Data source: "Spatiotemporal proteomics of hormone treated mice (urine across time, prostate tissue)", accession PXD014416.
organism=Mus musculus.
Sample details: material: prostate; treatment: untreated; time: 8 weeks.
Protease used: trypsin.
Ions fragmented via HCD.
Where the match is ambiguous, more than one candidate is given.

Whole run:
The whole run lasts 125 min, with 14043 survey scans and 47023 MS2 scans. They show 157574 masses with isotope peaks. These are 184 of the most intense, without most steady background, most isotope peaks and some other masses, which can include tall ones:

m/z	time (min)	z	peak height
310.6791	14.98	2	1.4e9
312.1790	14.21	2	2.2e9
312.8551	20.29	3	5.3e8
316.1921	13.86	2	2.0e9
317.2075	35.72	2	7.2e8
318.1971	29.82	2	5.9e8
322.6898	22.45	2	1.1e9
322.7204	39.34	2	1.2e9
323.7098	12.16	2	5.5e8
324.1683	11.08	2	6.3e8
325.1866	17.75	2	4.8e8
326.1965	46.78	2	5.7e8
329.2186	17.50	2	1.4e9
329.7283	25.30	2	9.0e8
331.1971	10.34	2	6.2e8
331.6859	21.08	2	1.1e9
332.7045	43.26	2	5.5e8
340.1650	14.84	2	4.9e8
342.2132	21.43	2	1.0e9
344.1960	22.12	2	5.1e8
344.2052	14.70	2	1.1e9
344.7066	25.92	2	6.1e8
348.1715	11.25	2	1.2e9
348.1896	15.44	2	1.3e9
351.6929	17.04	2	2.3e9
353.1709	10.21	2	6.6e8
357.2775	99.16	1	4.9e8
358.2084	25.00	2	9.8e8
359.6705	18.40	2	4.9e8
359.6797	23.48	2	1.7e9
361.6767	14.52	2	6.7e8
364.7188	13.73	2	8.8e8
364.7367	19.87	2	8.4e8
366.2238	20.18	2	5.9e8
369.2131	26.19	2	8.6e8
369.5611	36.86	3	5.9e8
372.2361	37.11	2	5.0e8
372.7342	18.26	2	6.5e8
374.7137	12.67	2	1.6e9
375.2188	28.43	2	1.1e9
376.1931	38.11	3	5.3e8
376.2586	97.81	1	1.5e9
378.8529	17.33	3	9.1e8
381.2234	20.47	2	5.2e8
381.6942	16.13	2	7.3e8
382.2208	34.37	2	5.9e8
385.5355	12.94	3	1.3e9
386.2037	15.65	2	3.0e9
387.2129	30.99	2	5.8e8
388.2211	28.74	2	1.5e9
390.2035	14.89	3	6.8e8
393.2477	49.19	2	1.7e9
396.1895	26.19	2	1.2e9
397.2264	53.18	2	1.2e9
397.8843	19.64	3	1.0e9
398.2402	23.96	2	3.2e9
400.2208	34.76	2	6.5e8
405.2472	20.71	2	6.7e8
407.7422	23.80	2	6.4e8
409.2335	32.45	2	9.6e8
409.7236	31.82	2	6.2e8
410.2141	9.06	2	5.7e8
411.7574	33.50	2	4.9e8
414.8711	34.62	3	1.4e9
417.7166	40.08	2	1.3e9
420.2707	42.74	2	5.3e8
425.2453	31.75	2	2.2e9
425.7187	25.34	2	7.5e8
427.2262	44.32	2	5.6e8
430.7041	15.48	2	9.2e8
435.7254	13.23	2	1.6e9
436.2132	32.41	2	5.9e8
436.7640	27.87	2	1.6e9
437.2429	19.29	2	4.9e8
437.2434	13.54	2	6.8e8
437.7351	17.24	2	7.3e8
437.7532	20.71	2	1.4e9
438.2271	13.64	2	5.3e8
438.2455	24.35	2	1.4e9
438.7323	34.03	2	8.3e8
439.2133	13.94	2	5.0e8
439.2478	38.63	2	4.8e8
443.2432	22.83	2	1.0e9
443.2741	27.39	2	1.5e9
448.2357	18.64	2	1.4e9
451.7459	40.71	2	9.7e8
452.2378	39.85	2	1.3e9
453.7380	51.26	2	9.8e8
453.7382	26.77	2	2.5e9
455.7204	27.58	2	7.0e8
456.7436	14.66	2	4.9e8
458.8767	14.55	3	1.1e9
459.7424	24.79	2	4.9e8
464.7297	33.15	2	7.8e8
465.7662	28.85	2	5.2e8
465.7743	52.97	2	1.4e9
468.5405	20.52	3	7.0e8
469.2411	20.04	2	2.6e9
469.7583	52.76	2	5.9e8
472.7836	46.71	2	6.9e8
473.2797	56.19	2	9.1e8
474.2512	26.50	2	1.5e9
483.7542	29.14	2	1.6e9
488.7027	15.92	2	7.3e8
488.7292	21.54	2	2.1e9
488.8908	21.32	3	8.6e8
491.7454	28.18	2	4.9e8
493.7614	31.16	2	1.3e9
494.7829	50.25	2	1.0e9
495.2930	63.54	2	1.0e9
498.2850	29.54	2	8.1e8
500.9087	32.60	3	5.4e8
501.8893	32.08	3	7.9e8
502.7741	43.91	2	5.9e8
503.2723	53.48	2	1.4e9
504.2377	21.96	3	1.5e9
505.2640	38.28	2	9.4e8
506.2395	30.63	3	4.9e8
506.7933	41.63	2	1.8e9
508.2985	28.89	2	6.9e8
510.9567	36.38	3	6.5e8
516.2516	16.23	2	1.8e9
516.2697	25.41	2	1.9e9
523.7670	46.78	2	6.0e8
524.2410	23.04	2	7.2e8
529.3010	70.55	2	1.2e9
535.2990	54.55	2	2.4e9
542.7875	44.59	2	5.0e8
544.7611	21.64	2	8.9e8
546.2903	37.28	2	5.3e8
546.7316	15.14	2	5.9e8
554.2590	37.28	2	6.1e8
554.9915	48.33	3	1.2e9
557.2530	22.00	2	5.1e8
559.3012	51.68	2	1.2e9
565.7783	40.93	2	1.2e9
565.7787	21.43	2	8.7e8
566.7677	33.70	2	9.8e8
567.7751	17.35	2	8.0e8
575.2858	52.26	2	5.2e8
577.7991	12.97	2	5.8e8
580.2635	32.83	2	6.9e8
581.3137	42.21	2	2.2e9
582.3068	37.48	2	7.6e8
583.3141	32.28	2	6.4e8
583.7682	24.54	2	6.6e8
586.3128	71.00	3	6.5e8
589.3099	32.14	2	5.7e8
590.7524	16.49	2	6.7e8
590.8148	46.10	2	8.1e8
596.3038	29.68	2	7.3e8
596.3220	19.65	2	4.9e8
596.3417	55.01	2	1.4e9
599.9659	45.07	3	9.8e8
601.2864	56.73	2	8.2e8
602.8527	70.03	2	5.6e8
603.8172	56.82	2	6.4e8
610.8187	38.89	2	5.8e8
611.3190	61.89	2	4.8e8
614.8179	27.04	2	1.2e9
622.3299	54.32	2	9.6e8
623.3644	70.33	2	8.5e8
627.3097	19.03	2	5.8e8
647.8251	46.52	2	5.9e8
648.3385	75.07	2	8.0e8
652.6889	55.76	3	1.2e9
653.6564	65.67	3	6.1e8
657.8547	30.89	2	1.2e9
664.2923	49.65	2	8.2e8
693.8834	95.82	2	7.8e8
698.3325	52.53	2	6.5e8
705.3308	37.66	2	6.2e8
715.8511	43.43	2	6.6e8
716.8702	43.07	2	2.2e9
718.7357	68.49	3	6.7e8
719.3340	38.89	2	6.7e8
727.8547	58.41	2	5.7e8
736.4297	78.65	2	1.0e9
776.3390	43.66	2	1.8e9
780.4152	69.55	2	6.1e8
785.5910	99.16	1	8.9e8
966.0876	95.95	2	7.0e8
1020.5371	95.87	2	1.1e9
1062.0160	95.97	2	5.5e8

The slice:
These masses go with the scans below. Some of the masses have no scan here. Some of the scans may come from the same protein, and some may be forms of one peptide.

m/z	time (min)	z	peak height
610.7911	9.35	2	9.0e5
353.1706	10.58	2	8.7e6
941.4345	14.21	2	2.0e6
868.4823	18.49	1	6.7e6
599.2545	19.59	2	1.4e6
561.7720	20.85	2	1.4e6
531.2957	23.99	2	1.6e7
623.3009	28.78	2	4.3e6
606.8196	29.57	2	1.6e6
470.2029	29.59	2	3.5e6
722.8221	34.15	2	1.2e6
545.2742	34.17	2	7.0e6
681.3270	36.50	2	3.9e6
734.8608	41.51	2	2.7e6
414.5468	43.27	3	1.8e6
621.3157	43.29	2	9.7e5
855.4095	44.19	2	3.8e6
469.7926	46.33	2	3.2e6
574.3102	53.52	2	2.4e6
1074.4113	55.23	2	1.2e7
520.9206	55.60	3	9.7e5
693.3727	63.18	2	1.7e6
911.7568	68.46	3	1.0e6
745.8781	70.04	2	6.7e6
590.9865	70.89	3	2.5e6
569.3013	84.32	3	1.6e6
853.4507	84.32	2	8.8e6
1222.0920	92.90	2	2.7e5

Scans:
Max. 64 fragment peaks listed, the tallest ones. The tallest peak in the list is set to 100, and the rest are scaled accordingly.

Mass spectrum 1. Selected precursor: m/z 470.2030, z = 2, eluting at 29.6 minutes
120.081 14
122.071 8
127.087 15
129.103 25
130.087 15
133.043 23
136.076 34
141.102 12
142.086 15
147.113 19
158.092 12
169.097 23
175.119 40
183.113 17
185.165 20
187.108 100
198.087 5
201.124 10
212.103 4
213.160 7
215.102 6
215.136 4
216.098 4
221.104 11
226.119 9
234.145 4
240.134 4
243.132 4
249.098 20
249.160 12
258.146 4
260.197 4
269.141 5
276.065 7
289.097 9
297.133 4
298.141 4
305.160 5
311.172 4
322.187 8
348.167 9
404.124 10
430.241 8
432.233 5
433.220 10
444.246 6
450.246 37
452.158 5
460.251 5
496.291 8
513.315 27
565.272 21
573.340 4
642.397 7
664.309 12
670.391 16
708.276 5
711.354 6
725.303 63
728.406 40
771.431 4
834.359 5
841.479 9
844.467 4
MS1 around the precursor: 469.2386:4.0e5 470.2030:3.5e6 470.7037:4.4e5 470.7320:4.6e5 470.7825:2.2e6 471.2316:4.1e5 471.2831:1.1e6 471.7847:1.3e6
Suggested sequence: DVC[+57.0215]DQFR
Estimated probability: 99%
Labelled peaks:
175.119,y1
322.187,y2
450.246,y3
565.272,y4
725.303,y5
215.102,b2
158.092,y1-NH3
305.160,y2-NH3
432.233,y3-H2O
433.220,y3-NH3
708.276,y5-NH3
187.108,a2
404.124,internal-C[+57.0215]DQ
120.081,imm. F
133.043,imm. C(cam)

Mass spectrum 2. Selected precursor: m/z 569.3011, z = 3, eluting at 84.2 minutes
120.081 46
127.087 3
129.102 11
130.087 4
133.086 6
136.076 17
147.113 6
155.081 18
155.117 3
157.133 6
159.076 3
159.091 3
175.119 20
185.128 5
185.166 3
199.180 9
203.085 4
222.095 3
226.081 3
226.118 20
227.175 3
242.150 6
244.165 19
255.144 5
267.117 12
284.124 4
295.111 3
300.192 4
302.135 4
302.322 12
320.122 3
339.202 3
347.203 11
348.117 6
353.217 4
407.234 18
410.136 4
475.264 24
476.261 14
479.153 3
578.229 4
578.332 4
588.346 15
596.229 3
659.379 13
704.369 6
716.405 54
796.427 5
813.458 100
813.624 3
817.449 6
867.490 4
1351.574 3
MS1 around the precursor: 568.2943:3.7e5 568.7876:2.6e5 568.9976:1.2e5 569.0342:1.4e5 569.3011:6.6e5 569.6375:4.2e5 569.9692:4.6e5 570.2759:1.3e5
Suggested sequence: MYDSVLALPGALQATR
Estimated probability: 99%
Labelled peaks:
175.119,y1
347.203,y3
475.264,y4
588.346,y5
659.379,y6
716.405,y7
813.458,y8
407.234,y8++
295.111,b2
410.136,b3
596.229,b5
796.427,y8-NH3
479.153,b4-H2O
578.229,b5-H2O
267.117,a2
127.087,internal-PG-CO
155.081,internal-PG
157.133,internal-LA-CO
185.128,internal-LA
226.118,internal-PGA
242.150,internal-LQ
284.124,internal-DSV-H2O
300.192,internal-SVL
302.135,internal-DSV
339.202,internal-ALPG
136.076,imm. Y

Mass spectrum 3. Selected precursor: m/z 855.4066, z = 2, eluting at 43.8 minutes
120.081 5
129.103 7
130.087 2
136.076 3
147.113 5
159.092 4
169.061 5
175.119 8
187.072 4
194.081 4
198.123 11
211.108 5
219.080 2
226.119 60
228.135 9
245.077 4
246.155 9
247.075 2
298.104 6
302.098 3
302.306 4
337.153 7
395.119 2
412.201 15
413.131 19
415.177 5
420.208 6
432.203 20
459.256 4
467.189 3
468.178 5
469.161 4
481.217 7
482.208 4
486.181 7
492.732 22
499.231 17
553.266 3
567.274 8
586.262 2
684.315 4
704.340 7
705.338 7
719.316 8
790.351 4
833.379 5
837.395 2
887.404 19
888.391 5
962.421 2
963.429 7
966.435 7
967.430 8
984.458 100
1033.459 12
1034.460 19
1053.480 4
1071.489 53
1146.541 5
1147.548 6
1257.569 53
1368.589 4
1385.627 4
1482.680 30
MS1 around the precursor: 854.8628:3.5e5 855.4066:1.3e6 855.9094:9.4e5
Suggested sequence: VQPQWSPPAGTEPC[+57.0215]R
Estimated probability: 99%
Labelled peaks:
175.119,y1
432.203,y3
719.316,y6
790.351,y7
887.404,y8
984.458,y9
492.732,y9++
1071.489,y10
1257.569,y11
1385.627,y12
1482.680,y13
228.135,b2
415.177,y3-NH3
967.430,y9-NH3
1053.480,y10-H2O
1368.589,y12-NH3
684.315,y12-H2O++
211.108,b2-NH3
198.123,internal-QP-CO
226.119,internal-QP
412.201,internal-PQW
499.231,internal-PQWS
553.266,internal-PPAGTE
159.092,imm. W
Likely also present: EGEDMIAEEHFGSEK, charge 2, m/z 854.36; its peaks: y1 147.113, b2 187.072, y4 420.208, y5 567.274, y6 704.340, y7 833.379, y8 962.421, y9 1033.459, y10 1146.541

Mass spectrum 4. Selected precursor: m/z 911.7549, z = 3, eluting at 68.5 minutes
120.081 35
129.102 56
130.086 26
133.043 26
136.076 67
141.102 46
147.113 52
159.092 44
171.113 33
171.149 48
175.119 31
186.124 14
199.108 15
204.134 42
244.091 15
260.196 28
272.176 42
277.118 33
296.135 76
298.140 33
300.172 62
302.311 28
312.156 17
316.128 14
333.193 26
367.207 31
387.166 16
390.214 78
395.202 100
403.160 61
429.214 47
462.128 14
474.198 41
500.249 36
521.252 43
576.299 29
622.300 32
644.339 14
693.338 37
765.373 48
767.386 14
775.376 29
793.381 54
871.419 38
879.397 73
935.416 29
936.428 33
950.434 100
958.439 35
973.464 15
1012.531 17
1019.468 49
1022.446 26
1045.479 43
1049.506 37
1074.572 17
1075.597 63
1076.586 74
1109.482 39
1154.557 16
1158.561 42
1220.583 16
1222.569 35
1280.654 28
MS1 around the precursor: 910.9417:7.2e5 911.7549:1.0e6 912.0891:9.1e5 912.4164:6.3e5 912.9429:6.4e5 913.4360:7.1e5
Suggested sequence: ASHVPEATPTYSEANEVAGEATMWGK
Estimated probability: 99%
Labelled peaks:
147.113,y1
204.134,y2
390.214,y3
521.252,y4
622.300,y5
693.338,y6
879.397,y8
950.434,y9
1049.506,y10
296.135,b3
395.202,b4
793.381,b8
129.102,y1-H2O
130.086,y1-NH3
186.124,y2-H2O
775.376,b8-H2O
973.464,b10-H2O
367.207,a4
298.140,internal-PEA
136.076,imm. Y
159.092,imm. W

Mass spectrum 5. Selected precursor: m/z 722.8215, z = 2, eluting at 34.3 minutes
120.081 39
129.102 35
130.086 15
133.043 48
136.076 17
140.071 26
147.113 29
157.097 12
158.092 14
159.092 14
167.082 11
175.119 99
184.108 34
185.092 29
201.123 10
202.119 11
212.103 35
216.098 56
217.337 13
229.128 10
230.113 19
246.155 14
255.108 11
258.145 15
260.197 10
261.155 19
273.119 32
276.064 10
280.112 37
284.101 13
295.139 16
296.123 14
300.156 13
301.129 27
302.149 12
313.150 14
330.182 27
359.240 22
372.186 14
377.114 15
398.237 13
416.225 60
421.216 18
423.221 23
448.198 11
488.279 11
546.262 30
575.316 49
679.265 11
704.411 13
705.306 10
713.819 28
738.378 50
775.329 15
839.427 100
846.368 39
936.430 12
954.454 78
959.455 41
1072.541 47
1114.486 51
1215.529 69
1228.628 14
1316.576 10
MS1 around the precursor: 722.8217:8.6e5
Suggested sequence: QTTC[+57.0215]DTYSELAR
Estimated probability: 99%
Labelled peaks:
175.119,y1
246.155,y2
359.240,y3
488.279,y4
575.316,y5
738.378,y6
839.427,y7
954.454,y8
1114.486,y9
1215.529,y10
1316.576,y11
230.113,b2
158.092,y1-NH3
229.128,y2-NH3
212.103,b2-H2O
313.150,b3-H2O
202.119,a2
713.819,prec-H2O++
276.064,internal-C[+57.0215]D
377.114,internal-TC[+57.0215]D
133.043,imm. C(cam)
136.076,imm. Y

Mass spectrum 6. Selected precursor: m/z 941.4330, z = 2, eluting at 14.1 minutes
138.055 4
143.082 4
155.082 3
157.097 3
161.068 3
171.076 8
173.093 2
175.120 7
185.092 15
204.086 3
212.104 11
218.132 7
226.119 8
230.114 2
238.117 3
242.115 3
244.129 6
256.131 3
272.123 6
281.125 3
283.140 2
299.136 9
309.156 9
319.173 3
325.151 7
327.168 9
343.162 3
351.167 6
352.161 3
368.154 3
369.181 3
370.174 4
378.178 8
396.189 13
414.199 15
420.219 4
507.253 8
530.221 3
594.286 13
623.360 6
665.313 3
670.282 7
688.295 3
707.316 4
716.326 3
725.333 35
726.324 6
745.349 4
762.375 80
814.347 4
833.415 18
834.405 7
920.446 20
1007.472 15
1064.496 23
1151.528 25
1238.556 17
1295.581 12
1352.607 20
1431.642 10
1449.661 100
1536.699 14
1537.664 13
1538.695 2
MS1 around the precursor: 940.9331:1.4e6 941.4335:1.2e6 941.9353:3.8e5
Suggested sequence: AATTSPGGSSGSSAPASSTSGR via the M+1 peak
Estimated probability: 99%
Labelled peaks:
175.120,y1
319.173,y3
420.219,y4
507.253,y5
594.286,y6
665.313,y7
762.375,y8
833.415,y9
920.446,y10
1007.472,y11
1064.496,y12
1151.528,y13
1238.556,y14
1295.581,y15
1352.607,y16
1449.661,y17
725.333,y17++
1536.699,y18
143.082,b2
244.129,b3
745.349,y8-NH3
1431.642,y17-H2O
716.326,y17-H2O++
226.119,b3-H2O
327.168,b4-H2O
414.199,b5-H2O
155.082,internal-PG
157.097,internal-SP-CO
173.093,internal-AT
185.092,internal-SP
212.104,internal-PGG
238.117,internal-SAP-H2O
242.115,internal-SPG
256.131,internal-SAP
299.136,internal-SPGG
343.162,internal-TSPG

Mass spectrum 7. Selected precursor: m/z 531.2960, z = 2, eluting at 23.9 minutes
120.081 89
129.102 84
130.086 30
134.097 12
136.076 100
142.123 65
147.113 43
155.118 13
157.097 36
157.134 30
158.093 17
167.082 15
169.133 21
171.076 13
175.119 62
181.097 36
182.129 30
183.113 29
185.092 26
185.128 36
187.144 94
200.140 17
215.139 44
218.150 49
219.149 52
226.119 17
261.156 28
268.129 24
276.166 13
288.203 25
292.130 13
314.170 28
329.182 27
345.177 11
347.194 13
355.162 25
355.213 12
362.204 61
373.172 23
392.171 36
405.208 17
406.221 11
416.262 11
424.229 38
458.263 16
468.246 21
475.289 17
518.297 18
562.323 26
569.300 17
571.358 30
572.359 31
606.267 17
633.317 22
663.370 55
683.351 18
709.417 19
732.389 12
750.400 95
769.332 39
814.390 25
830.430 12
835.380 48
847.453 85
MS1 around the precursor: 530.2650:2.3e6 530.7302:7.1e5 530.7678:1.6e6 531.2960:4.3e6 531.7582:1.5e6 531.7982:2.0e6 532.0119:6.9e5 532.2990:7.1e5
Suggested sequence: ITPSTSITNK
Estimated probability: 99%
Labelled peaks:
147.113,y1
261.156,y2
362.204,y3
475.289,y4
562.323,y5
663.370,y6
750.400,y7
847.453,y8
424.229,y8++
215.139,b2
129.102,y1-H2O
130.086,y1-NH3
345.177,y3-NH3
458.263,y4-NH3
732.389,y7-H2O
830.430,y8-NH3
187.144,a2
329.182,internal-ITN
373.172,internal-PSTS

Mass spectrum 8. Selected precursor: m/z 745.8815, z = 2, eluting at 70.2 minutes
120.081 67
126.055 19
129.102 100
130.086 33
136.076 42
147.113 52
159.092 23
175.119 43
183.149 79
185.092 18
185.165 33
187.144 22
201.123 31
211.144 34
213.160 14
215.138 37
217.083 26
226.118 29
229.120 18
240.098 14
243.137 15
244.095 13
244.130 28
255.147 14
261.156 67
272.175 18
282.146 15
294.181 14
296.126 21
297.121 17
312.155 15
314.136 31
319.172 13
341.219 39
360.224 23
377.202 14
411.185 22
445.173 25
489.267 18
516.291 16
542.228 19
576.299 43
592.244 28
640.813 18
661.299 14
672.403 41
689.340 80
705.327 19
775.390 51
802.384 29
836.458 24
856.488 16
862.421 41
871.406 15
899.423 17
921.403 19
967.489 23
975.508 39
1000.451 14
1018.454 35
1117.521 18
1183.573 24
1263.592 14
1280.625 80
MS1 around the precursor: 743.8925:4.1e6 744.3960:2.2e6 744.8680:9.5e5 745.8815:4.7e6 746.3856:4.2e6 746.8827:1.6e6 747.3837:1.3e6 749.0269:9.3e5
Suggested sequence: IPPSEMFLSEVNK
Estimated probability: 99%
Labelled peaks:
147.113,y1
261.156,y2
360.224,y3
489.267,y4
576.299,y5
836.458,y7
967.489,y8
1183.573,y10
1280.625,y11
640.813,y11++
689.340,y12++
211.144,b2
802.384,b7
129.102,y1-H2O
130.086,y1-NH3
244.130,y2-NH3
1263.592,y11-NH3
183.149,a2
282.146,internal-PPS
296.126,internal-PSE-H2O
314.136,internal-PSE
411.185,internal-PPSE
445.173,internal-PSEM
542.228,internal-PPSEM
592.244,internal-PSEMF
705.327,internal-PSEMFL
120.081,imm. F

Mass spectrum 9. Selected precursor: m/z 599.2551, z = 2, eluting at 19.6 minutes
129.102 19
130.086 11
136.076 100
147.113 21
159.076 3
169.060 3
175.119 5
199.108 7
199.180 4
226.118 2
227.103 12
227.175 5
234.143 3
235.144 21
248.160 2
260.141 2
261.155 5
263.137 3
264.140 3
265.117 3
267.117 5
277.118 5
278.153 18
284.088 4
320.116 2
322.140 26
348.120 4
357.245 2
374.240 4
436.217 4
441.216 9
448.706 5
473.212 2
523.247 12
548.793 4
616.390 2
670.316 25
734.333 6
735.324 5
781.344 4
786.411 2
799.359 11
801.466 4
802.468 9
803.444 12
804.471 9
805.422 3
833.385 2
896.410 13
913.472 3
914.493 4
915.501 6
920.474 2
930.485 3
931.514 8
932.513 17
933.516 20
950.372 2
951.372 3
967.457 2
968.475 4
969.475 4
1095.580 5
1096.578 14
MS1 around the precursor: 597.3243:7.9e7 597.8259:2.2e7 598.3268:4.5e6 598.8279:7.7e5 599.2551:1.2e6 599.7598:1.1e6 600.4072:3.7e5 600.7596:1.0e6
Suggested sequence: EGDPEFSSSSR
Estimated probability: 99%
Labelled peaks:
175.119,y1
436.217,y4
523.247,y5
670.316,y6
799.359,y7
896.410,y8
448.706,y8++
781.344,y7-H2O
169.060,b2-H2O
284.088,b3-H2O
159.076,a2

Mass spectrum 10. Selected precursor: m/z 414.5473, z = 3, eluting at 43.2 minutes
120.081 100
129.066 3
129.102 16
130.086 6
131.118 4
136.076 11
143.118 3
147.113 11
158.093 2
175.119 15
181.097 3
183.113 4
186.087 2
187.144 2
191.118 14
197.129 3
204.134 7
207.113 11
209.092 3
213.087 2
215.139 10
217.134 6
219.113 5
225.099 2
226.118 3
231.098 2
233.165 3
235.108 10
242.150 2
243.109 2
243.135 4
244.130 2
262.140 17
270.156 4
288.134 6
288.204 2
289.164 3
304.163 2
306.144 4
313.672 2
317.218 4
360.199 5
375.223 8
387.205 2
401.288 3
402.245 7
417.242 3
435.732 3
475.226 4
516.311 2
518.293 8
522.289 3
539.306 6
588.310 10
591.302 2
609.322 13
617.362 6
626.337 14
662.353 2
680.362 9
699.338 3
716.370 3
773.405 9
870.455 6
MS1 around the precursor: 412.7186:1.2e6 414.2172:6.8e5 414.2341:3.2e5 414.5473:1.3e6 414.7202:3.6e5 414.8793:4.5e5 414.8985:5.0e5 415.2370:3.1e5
Suggested sequence: LEEPFSHLNR
Estimated probability: 99%
Labelled peaks:
175.119,y1
289.164,y2
402.245,y3
539.306,y4
270.156,y4++
626.337,y5
313.672,y5++
773.405,y6
387.205,y6++
870.455,y7
435.732,y7++
243.135,b2
158.093,y1-NH3
215.139,a2
207.113,internal-FS-CO
225.099,internal-SH
235.108,internal-FS
120.081,imm. F

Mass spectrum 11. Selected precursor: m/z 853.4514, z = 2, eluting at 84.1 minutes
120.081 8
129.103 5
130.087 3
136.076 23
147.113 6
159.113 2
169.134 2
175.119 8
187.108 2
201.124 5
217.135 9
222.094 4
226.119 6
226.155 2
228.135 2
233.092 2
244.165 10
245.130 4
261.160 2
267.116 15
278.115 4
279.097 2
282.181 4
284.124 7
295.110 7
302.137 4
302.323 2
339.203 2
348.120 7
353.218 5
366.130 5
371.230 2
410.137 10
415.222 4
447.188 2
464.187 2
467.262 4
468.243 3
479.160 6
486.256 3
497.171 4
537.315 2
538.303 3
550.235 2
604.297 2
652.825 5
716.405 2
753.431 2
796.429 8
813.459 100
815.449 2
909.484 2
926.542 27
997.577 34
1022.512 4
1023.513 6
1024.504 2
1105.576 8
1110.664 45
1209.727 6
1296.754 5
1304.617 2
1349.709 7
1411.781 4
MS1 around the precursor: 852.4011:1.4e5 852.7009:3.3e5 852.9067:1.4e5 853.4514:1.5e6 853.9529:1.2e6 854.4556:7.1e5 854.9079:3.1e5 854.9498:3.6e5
The same neutral mass as scan 2, at another charge and at about the same time. Shared peaks include that scan's b2, b3, y1, y7 and y8.
Suggested sequence: MYDSVLALPGALQATR
Estimated probability: 99%
Labelled peaks:
175.119,y1
716.405,y7
813.459,y8
926.542,y9
997.577,y10
1110.664,y11
1209.727,y12
1296.754,y13
1411.781,y14
295.110,b2
410.137,b3
497.171,b4
796.429,y8-NH3
479.160,b4-H2O
267.116,a2
159.113,internal-SV-CO
187.108,internal-SV
226.119,internal-PGA
279.097,internal-YD
282.181,internal-ALP
284.124,internal-DSV-H2O
302.137,internal-DSV
339.203,internal-ALPG
348.120,internal-YDS-H2O
366.130,internal-YDS
371.230,internal-SVLA
415.222,internal-DSVL
467.262,internal-PGALQ
136.076,imm. Y

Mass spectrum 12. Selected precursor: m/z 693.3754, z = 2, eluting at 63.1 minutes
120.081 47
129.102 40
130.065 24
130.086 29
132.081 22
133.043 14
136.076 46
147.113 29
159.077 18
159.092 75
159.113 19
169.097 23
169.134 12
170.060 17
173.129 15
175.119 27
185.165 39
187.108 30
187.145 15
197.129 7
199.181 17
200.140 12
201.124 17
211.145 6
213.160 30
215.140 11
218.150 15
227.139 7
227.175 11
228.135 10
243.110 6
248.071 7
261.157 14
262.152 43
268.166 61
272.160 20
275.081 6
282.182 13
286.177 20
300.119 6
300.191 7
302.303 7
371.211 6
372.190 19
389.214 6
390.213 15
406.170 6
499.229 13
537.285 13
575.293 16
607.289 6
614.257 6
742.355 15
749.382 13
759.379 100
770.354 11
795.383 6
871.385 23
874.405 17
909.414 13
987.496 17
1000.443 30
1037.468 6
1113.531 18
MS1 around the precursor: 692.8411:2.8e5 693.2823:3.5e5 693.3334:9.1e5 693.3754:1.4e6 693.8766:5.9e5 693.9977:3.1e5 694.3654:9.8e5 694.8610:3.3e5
Suggested sequence: VSVILDPSWQNK
Estimated probability: 99%
Labelled peaks:
147.113,y1
261.157,y2
389.214,y3
575.293,y4
759.379,y6
874.405,y7
987.496,y8
187.108,b2
286.177,b3
129.102,y1-H2O
130.086,y1-NH3
372.190,y3-NH3
742.355,y6-NH3
169.097,b2-H2O
268.166,b3-H2O
159.113,a2
282.182,internal-SVI-H2O
300.119,internal-DPS
300.191,internal-SVI
499.229,internal-PSWQ
159.092,imm. W

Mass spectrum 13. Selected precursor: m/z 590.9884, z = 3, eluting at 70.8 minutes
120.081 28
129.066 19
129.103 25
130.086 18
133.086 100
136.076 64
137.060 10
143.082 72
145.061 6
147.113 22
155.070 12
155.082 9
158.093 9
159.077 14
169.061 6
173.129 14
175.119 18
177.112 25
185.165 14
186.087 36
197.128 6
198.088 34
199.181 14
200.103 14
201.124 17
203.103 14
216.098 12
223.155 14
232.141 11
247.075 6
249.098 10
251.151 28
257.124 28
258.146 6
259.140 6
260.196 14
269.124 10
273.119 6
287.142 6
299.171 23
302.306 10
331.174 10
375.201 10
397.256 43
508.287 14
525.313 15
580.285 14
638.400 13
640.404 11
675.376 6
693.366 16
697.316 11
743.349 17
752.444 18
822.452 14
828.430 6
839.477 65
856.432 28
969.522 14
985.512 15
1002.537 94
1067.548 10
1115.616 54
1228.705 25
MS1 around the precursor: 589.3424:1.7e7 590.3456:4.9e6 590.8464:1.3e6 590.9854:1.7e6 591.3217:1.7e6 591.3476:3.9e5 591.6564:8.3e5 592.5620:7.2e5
Suggested sequence: AAGSAGQLLYSNLQHLK
Estimated probability: 99%
Labelled peaks:
147.113,y1
260.196,y2
397.256,y3
525.313,y4
638.400,y5
752.444,y6
839.477,y7
1002.537,y8
1115.616,y9
1228.705,y10
143.082,b2
200.103,b3
129.103,y1-H2O
130.086,y1-NH3
508.287,y4-NH3
822.452,y7-NH3
985.512,y8-NH3
269.124,b4-H2O
129.066,internal-AG
145.061,internal-GS
158.093,internal-GQ-CO
159.077,internal-SA
186.087,internal-GQ
198.088,internal-AGS-H2O
216.098,internal-AGS
223.155,internal-HL-CO
251.151,internal-HL
257.124,internal-AGQ
273.119,internal-GSAG
299.171,internal-GQL
136.076,imm. Y

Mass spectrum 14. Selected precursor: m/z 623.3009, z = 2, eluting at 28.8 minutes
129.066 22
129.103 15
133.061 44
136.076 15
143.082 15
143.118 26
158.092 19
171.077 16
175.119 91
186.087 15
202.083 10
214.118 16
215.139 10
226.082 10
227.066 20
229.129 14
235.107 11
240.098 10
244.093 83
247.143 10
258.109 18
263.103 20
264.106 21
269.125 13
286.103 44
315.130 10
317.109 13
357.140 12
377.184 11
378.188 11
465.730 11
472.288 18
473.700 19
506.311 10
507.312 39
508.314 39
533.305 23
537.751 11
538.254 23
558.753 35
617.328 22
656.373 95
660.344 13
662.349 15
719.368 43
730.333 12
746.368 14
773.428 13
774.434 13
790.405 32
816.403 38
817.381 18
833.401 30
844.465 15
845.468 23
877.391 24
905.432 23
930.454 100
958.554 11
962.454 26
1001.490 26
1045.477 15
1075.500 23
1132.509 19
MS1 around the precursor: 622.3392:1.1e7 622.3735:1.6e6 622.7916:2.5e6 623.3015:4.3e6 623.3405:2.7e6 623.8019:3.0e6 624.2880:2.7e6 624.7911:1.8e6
Suggested sequence: ISNDC[+57.0215]PSPLSR
Estimated probability: 95%
Labelled peaks:
175.119,y1
472.288,y4
656.373,y6
816.403,y7
1045.477,y9
1132.509,y10
158.092,y1-NH3

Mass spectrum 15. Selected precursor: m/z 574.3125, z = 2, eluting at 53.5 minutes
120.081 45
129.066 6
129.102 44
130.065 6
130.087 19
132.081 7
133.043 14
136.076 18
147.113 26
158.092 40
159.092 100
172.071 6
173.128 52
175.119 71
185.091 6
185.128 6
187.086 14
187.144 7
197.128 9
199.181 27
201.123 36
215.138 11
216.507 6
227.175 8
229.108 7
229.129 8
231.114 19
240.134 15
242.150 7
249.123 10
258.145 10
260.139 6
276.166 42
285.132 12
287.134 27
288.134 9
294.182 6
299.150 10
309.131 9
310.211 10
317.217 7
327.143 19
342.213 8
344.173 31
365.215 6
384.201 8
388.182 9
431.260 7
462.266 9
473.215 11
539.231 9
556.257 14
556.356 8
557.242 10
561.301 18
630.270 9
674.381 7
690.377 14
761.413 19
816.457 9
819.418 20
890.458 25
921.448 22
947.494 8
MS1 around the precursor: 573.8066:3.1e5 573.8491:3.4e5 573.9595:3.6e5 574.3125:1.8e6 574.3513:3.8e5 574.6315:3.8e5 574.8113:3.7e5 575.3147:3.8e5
Suggested sequence: SLMNSAINGIK
Estimated probability: 90%
Labelled peaks:
147.113,y1
317.217,y3
431.260,y4
816.457,y8
947.494,y9
201.123,b2
129.102,y1-H2O
130.087,y1-NH3
173.128,a2

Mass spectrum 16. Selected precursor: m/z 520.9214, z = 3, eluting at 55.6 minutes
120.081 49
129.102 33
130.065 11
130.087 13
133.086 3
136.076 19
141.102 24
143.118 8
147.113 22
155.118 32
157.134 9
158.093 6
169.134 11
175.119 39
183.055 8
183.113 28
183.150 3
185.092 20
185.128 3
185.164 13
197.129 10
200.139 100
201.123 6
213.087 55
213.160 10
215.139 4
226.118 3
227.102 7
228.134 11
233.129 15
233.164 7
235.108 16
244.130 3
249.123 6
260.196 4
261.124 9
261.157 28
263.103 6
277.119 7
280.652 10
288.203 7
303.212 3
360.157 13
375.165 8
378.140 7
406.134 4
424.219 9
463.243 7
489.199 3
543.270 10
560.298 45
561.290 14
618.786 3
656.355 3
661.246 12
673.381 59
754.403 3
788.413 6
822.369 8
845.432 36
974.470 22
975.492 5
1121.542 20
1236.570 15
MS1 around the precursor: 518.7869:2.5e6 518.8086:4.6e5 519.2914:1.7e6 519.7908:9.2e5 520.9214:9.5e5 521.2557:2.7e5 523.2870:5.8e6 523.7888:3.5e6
Suggested sequence: NIPDFEGDLPC[+57.0215]KR
Estimated probability: 99%
Labelled peaks:
175.119,y1
303.212,y2
463.243,y3
560.298,y4
280.652,y4++
673.381,y5
788.413,y6
845.432,y7
974.470,y8
1121.542,y9
1236.570,y10
618.786,y10++
228.134,b2
158.093,y1-NH3
543.270,y4-NH3
656.355,y5-NH3
200.139,a2
185.092,internal-PD-CO
213.087,internal-PD
235.108,internal-DF-CO
249.123,internal-FE-CO
263.103,internal-DF
277.119,internal-FE
360.157,internal-PDF
489.199,internal-PDFE
661.246,internal-PDFEGD
120.081,imm. F

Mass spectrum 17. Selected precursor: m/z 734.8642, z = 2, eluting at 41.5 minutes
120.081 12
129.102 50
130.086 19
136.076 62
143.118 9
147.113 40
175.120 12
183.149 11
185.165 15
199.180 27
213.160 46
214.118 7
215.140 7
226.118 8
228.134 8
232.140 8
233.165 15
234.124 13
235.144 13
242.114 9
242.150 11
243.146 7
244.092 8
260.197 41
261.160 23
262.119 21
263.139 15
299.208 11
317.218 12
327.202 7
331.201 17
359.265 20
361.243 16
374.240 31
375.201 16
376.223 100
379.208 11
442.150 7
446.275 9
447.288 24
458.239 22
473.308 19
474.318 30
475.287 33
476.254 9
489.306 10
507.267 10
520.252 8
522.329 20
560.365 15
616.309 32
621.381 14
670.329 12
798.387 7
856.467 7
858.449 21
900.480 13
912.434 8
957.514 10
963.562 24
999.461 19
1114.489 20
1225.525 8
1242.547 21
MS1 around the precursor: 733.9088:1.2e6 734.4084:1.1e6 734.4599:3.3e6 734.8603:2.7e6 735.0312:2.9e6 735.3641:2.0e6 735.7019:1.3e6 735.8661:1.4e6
Suggested sequence: LIQDSNQYQFGR
Estimated probability: 99%
Labelled peaks:
175.120,y1
232.140,y2
379.208,y3
507.267,y4
670.329,y5
798.387,y6
912.434,y7
999.461,y8
1114.489,y9
1242.547,y10
1225.525,y10-NH3
199.180,a2
120.081,imm. F
136.076,imm. Y

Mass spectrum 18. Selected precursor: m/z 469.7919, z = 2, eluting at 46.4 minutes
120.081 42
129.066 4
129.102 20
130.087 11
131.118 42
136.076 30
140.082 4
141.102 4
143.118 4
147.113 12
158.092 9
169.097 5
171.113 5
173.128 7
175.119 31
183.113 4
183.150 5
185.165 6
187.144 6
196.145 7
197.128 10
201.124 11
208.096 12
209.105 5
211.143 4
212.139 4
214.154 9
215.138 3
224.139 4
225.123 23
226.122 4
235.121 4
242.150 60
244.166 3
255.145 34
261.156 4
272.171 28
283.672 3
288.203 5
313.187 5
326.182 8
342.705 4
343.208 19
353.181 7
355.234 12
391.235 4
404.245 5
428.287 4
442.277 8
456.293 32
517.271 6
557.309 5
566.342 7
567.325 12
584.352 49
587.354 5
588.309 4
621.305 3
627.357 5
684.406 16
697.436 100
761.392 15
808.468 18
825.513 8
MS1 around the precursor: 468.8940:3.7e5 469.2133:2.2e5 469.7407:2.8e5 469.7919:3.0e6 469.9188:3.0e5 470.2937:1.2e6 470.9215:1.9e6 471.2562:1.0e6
Suggested sequence: LQIQLAPR
Estimated probability: 99%
Labelled peaks:
175.119,y1
272.171,y2
343.208,y3
456.293,y4
584.352,y5
697.436,y6
242.150,b2
355.234,b3
158.092,y1-NH3
255.145,y2-NH3
326.182,y3-NH3
567.325,y5-NH3
808.468,y7-NH3
224.139,b2-H2O
225.123,b2-NH3
214.154,a2
141.102,internal-AP-CO
169.097,internal-AP
313.187,internal-QLA

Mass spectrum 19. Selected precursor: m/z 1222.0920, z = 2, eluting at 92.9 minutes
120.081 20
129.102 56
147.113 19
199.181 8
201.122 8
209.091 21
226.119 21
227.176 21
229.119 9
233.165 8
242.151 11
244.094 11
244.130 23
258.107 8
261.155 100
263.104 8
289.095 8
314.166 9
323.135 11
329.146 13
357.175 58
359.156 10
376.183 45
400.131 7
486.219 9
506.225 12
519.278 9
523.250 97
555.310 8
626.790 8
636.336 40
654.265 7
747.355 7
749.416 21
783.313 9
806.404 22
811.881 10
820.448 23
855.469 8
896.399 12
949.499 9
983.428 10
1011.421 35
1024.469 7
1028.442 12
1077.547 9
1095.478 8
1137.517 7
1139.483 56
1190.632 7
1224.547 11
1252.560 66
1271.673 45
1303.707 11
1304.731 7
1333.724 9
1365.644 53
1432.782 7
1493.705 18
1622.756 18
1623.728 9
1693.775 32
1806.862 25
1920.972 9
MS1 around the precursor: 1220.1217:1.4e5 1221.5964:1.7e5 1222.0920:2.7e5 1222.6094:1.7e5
Suggested sequence: IDQLEC[+57.0215]DHQLIQEALIFDNK via the M+1 peak
Estimated probability: 90%
Labelled peaks:
147.113,y1
261.155,y2
376.183,y3
523.250,y4
636.336,y5
749.416,y6
820.448,y7
949.499,y8
1077.547,y9
1190.632,y10
1303.707,y11
229.119,b2
357.175,b3
1011.421,b8
1139.483,b9
1252.560,b10
626.790,b10++
1365.644,b11
1493.705,b12
747.355,b12++
1622.756,b13
811.881,b13++
1693.775,b14
1806.862,b15
129.102,y1-H2O
244.130,y2-NH3
359.156,y3-NH3
506.225,y4-NH3
201.122,a2
983.428,a8
199.181,internal-LI-CO
227.176,internal-LI
242.151,internal-QL
244.094,internal-DQ
258.107,internal-QE
263.104,internal-FD
329.146,internal-QEA
486.219,internal-DQLE
120.081,imm. F

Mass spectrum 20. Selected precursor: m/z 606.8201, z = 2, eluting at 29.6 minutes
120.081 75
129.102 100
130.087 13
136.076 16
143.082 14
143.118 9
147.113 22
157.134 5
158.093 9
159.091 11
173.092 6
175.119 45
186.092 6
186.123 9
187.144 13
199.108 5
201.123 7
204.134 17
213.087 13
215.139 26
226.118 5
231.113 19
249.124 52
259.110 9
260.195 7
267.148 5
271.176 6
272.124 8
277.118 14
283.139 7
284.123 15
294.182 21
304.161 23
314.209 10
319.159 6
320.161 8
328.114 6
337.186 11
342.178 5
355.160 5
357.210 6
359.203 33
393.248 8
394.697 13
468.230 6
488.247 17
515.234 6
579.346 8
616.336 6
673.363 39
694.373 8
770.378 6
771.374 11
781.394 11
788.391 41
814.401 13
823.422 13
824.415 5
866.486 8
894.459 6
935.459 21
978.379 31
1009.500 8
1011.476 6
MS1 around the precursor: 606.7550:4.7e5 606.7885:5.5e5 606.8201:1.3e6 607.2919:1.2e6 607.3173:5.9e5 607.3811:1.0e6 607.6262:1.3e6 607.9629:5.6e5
Suggested sequence: RNNPIEGLDGK
Estimated probability: 90%
Labelled peaks:
147.113,y1
204.134,y2
319.159,y3
781.394,b7
1009.500,b9
129.102,y1-H2O
130.087,y1-NH3
186.123,y2-H2O

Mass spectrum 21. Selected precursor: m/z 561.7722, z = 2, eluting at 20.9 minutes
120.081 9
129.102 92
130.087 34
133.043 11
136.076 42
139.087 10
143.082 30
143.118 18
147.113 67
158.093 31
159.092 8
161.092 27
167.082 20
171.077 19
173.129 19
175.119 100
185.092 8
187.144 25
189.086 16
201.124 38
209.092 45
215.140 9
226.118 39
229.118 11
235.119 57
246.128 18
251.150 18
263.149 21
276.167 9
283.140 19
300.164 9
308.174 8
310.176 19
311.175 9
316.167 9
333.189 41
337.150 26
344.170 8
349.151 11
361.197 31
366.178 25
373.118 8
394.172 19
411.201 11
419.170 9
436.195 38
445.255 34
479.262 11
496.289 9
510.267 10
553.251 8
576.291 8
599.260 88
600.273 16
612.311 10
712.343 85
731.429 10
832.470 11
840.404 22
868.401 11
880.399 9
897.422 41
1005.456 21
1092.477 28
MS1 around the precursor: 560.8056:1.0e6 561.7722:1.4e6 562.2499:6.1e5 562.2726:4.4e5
Suggested sequence: KN[-17.0265]GQLYC[+57.0215]TR
Estimated probability: 70%
Labelled peaks:
175.119,y1
276.167,y2
436.195,y3
599.260,y4
712.343,y5
840.404,y6
897.422,y7
226.118,b2
283.140,b3
411.201,b4
158.093,y1-NH3
419.170,y3-NH3
880.399,y7-NH3
209.092,b2-NH3
394.172,b4-NH3
553.251,prec-NH3++
133.043,imm. C(cam)
136.076,imm. Y

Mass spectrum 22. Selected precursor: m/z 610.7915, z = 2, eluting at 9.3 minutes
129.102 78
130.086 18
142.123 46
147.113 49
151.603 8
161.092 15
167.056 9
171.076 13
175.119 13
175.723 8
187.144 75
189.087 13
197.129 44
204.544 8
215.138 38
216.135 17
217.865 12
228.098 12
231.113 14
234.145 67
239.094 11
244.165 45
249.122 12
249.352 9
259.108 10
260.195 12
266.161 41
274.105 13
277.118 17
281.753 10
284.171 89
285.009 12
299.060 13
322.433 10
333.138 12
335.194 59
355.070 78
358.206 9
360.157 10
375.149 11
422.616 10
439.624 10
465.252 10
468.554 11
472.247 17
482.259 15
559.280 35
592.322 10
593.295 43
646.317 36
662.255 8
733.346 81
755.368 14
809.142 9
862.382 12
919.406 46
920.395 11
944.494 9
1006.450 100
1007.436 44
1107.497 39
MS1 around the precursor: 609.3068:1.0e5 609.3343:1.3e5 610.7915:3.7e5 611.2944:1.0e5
Suggested sequence: ITSGESSSGGNPK
Estimated probability: 99%
Labelled peaks:
147.113,y1
244.165,y2
358.206,y3
472.247,y5
559.280,y6
646.317,y7
733.346,y8
862.382,y9
919.406,y10
1006.450,y11
1107.497,y12
215.138,b2
129.102,y1-H2O
130.086,y1-NH3
197.129,b2-H2O
187.144,a2
161.092,internal-TS-CO
171.076,internal-TS-H2O
189.087,internal-TS
274.105,internal-SGE
375.149,internal-TSGE

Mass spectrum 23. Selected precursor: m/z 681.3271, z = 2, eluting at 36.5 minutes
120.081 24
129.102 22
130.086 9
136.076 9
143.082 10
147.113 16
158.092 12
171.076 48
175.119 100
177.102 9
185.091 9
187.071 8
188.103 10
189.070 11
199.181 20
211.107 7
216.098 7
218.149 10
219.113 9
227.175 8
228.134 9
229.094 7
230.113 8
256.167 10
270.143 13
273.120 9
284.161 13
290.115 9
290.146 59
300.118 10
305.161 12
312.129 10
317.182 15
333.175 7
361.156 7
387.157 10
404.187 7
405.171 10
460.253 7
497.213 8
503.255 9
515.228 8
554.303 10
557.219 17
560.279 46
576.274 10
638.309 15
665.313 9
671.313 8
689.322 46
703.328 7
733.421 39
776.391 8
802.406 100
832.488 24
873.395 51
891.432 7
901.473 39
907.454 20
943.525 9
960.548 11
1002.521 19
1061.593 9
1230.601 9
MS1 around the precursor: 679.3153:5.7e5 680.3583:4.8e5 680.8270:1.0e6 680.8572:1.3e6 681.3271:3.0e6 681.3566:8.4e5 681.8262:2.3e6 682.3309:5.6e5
Suggested sequence: MGGNTVIEGVNDR
Estimated probability: 99%
Labelled peaks:
175.119,y1
290.146,y2
404.187,y3
503.255,y4
560.279,y5
689.322,y6
802.406,y7
901.473,y8
1002.521,y9
1230.601,y12
189.070,b2
158.092,y1-NH3
273.120,y2-NH3
671.313,y6-H2O
187.071,internal-EG
188.103,internal-NT-CO
216.098,internal-NT
229.094,internal-GGN

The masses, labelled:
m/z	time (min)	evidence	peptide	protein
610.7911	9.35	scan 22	ITSGESSSGGNPK	Spink5
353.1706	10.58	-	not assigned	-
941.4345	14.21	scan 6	AATTSPGGSSGSSAPASSTSGR via the M+1 peak	Muc19
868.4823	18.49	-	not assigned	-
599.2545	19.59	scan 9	EGDPEFSSSSR	Spink5
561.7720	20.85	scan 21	KN[-17.0265]GQLYC[+57.0215]TR (uncertain)	Spink5, if the peptide is right
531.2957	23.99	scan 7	ITPSTSITNK	Sva
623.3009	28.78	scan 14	ISNDC[+57.0215]PSPLSR	Muc19
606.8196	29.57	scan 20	RNNPIEGLDGK	Spink5
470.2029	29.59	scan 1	DVC[+57.0215]DQFR	Spink5
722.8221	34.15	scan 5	QTTC[+57.0215]DTYSELAR	Muc19
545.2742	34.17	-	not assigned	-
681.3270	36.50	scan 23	MGGNTVIEGVNDR	Myo5c
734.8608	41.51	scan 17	LIQDSNQYQFGR	Myo5c
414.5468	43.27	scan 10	LEEPFSHLNR	Myo5c
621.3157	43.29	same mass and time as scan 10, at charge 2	LEEPFSHLNR	Myo5c
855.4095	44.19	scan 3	VQPQWSPPAGTEPC[+57.0215]R	Cars1
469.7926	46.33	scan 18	LQIQLAPR	Muc19
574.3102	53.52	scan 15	SLMNSAINGIK	Myo5c
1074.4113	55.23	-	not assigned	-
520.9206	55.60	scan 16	NIPDFEGDLPC[+57.0215]KR	Muc19
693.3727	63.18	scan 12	VSVILDPSWQNK	Muc19
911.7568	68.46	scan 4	ASHVPEATPTYSEANEVAGEATMWGK	Muc19
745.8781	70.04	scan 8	IPPSEMFLSEVNK	Cars1
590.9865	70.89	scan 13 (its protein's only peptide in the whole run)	AAGSAGQLLYSNLQHLK	Ehf (rests on one peptide)
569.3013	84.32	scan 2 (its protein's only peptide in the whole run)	MYDSVLALPGALQATR	Cldn7 (rests on one peptide)
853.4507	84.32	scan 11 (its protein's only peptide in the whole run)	MYDSVLALPGALQATR	Cldn7 (rests on one peptide)
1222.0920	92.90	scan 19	IDQLEC[+57.0215]DHQLIQEALIFDNK via the M+1 peak	Actn1

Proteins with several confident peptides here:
- Scans 1, 9, 20 and 22: 4 peptides of Serine peptidase inhibitor, Kazal type 5 (Spink5, Q148R4). These scans cover residues 514-524, 617-629, 699-705 and 928-938 of its 1017 residues. Scan 21 may belong here too.
- Scans 3 and 8: 2 peptides of Cysteine--tRNA ligase, cytoplasmic (Cars1, Q9ER72). These scans cover residues 97-111 and 768-780 of its 831 residues.
- Scans 4, 5, 6, 12, 14, 16 and 18: 7 peptides of Mucin-19 (Muc19, Q6PZE0). These scans cover residues 37-62, 202-212, 261-272, 503-510, 779-791, 973-984 and 1334-1355 of its 7524 residues.
- Scans 10, 15, 17 and 23: 4 peptides of Unconventional myosin-Va (Myo5c, E9Q1F5). These scans cover residues 288-300, 724-735, 1243-1252 and 1418-1428 of its 1742 residues.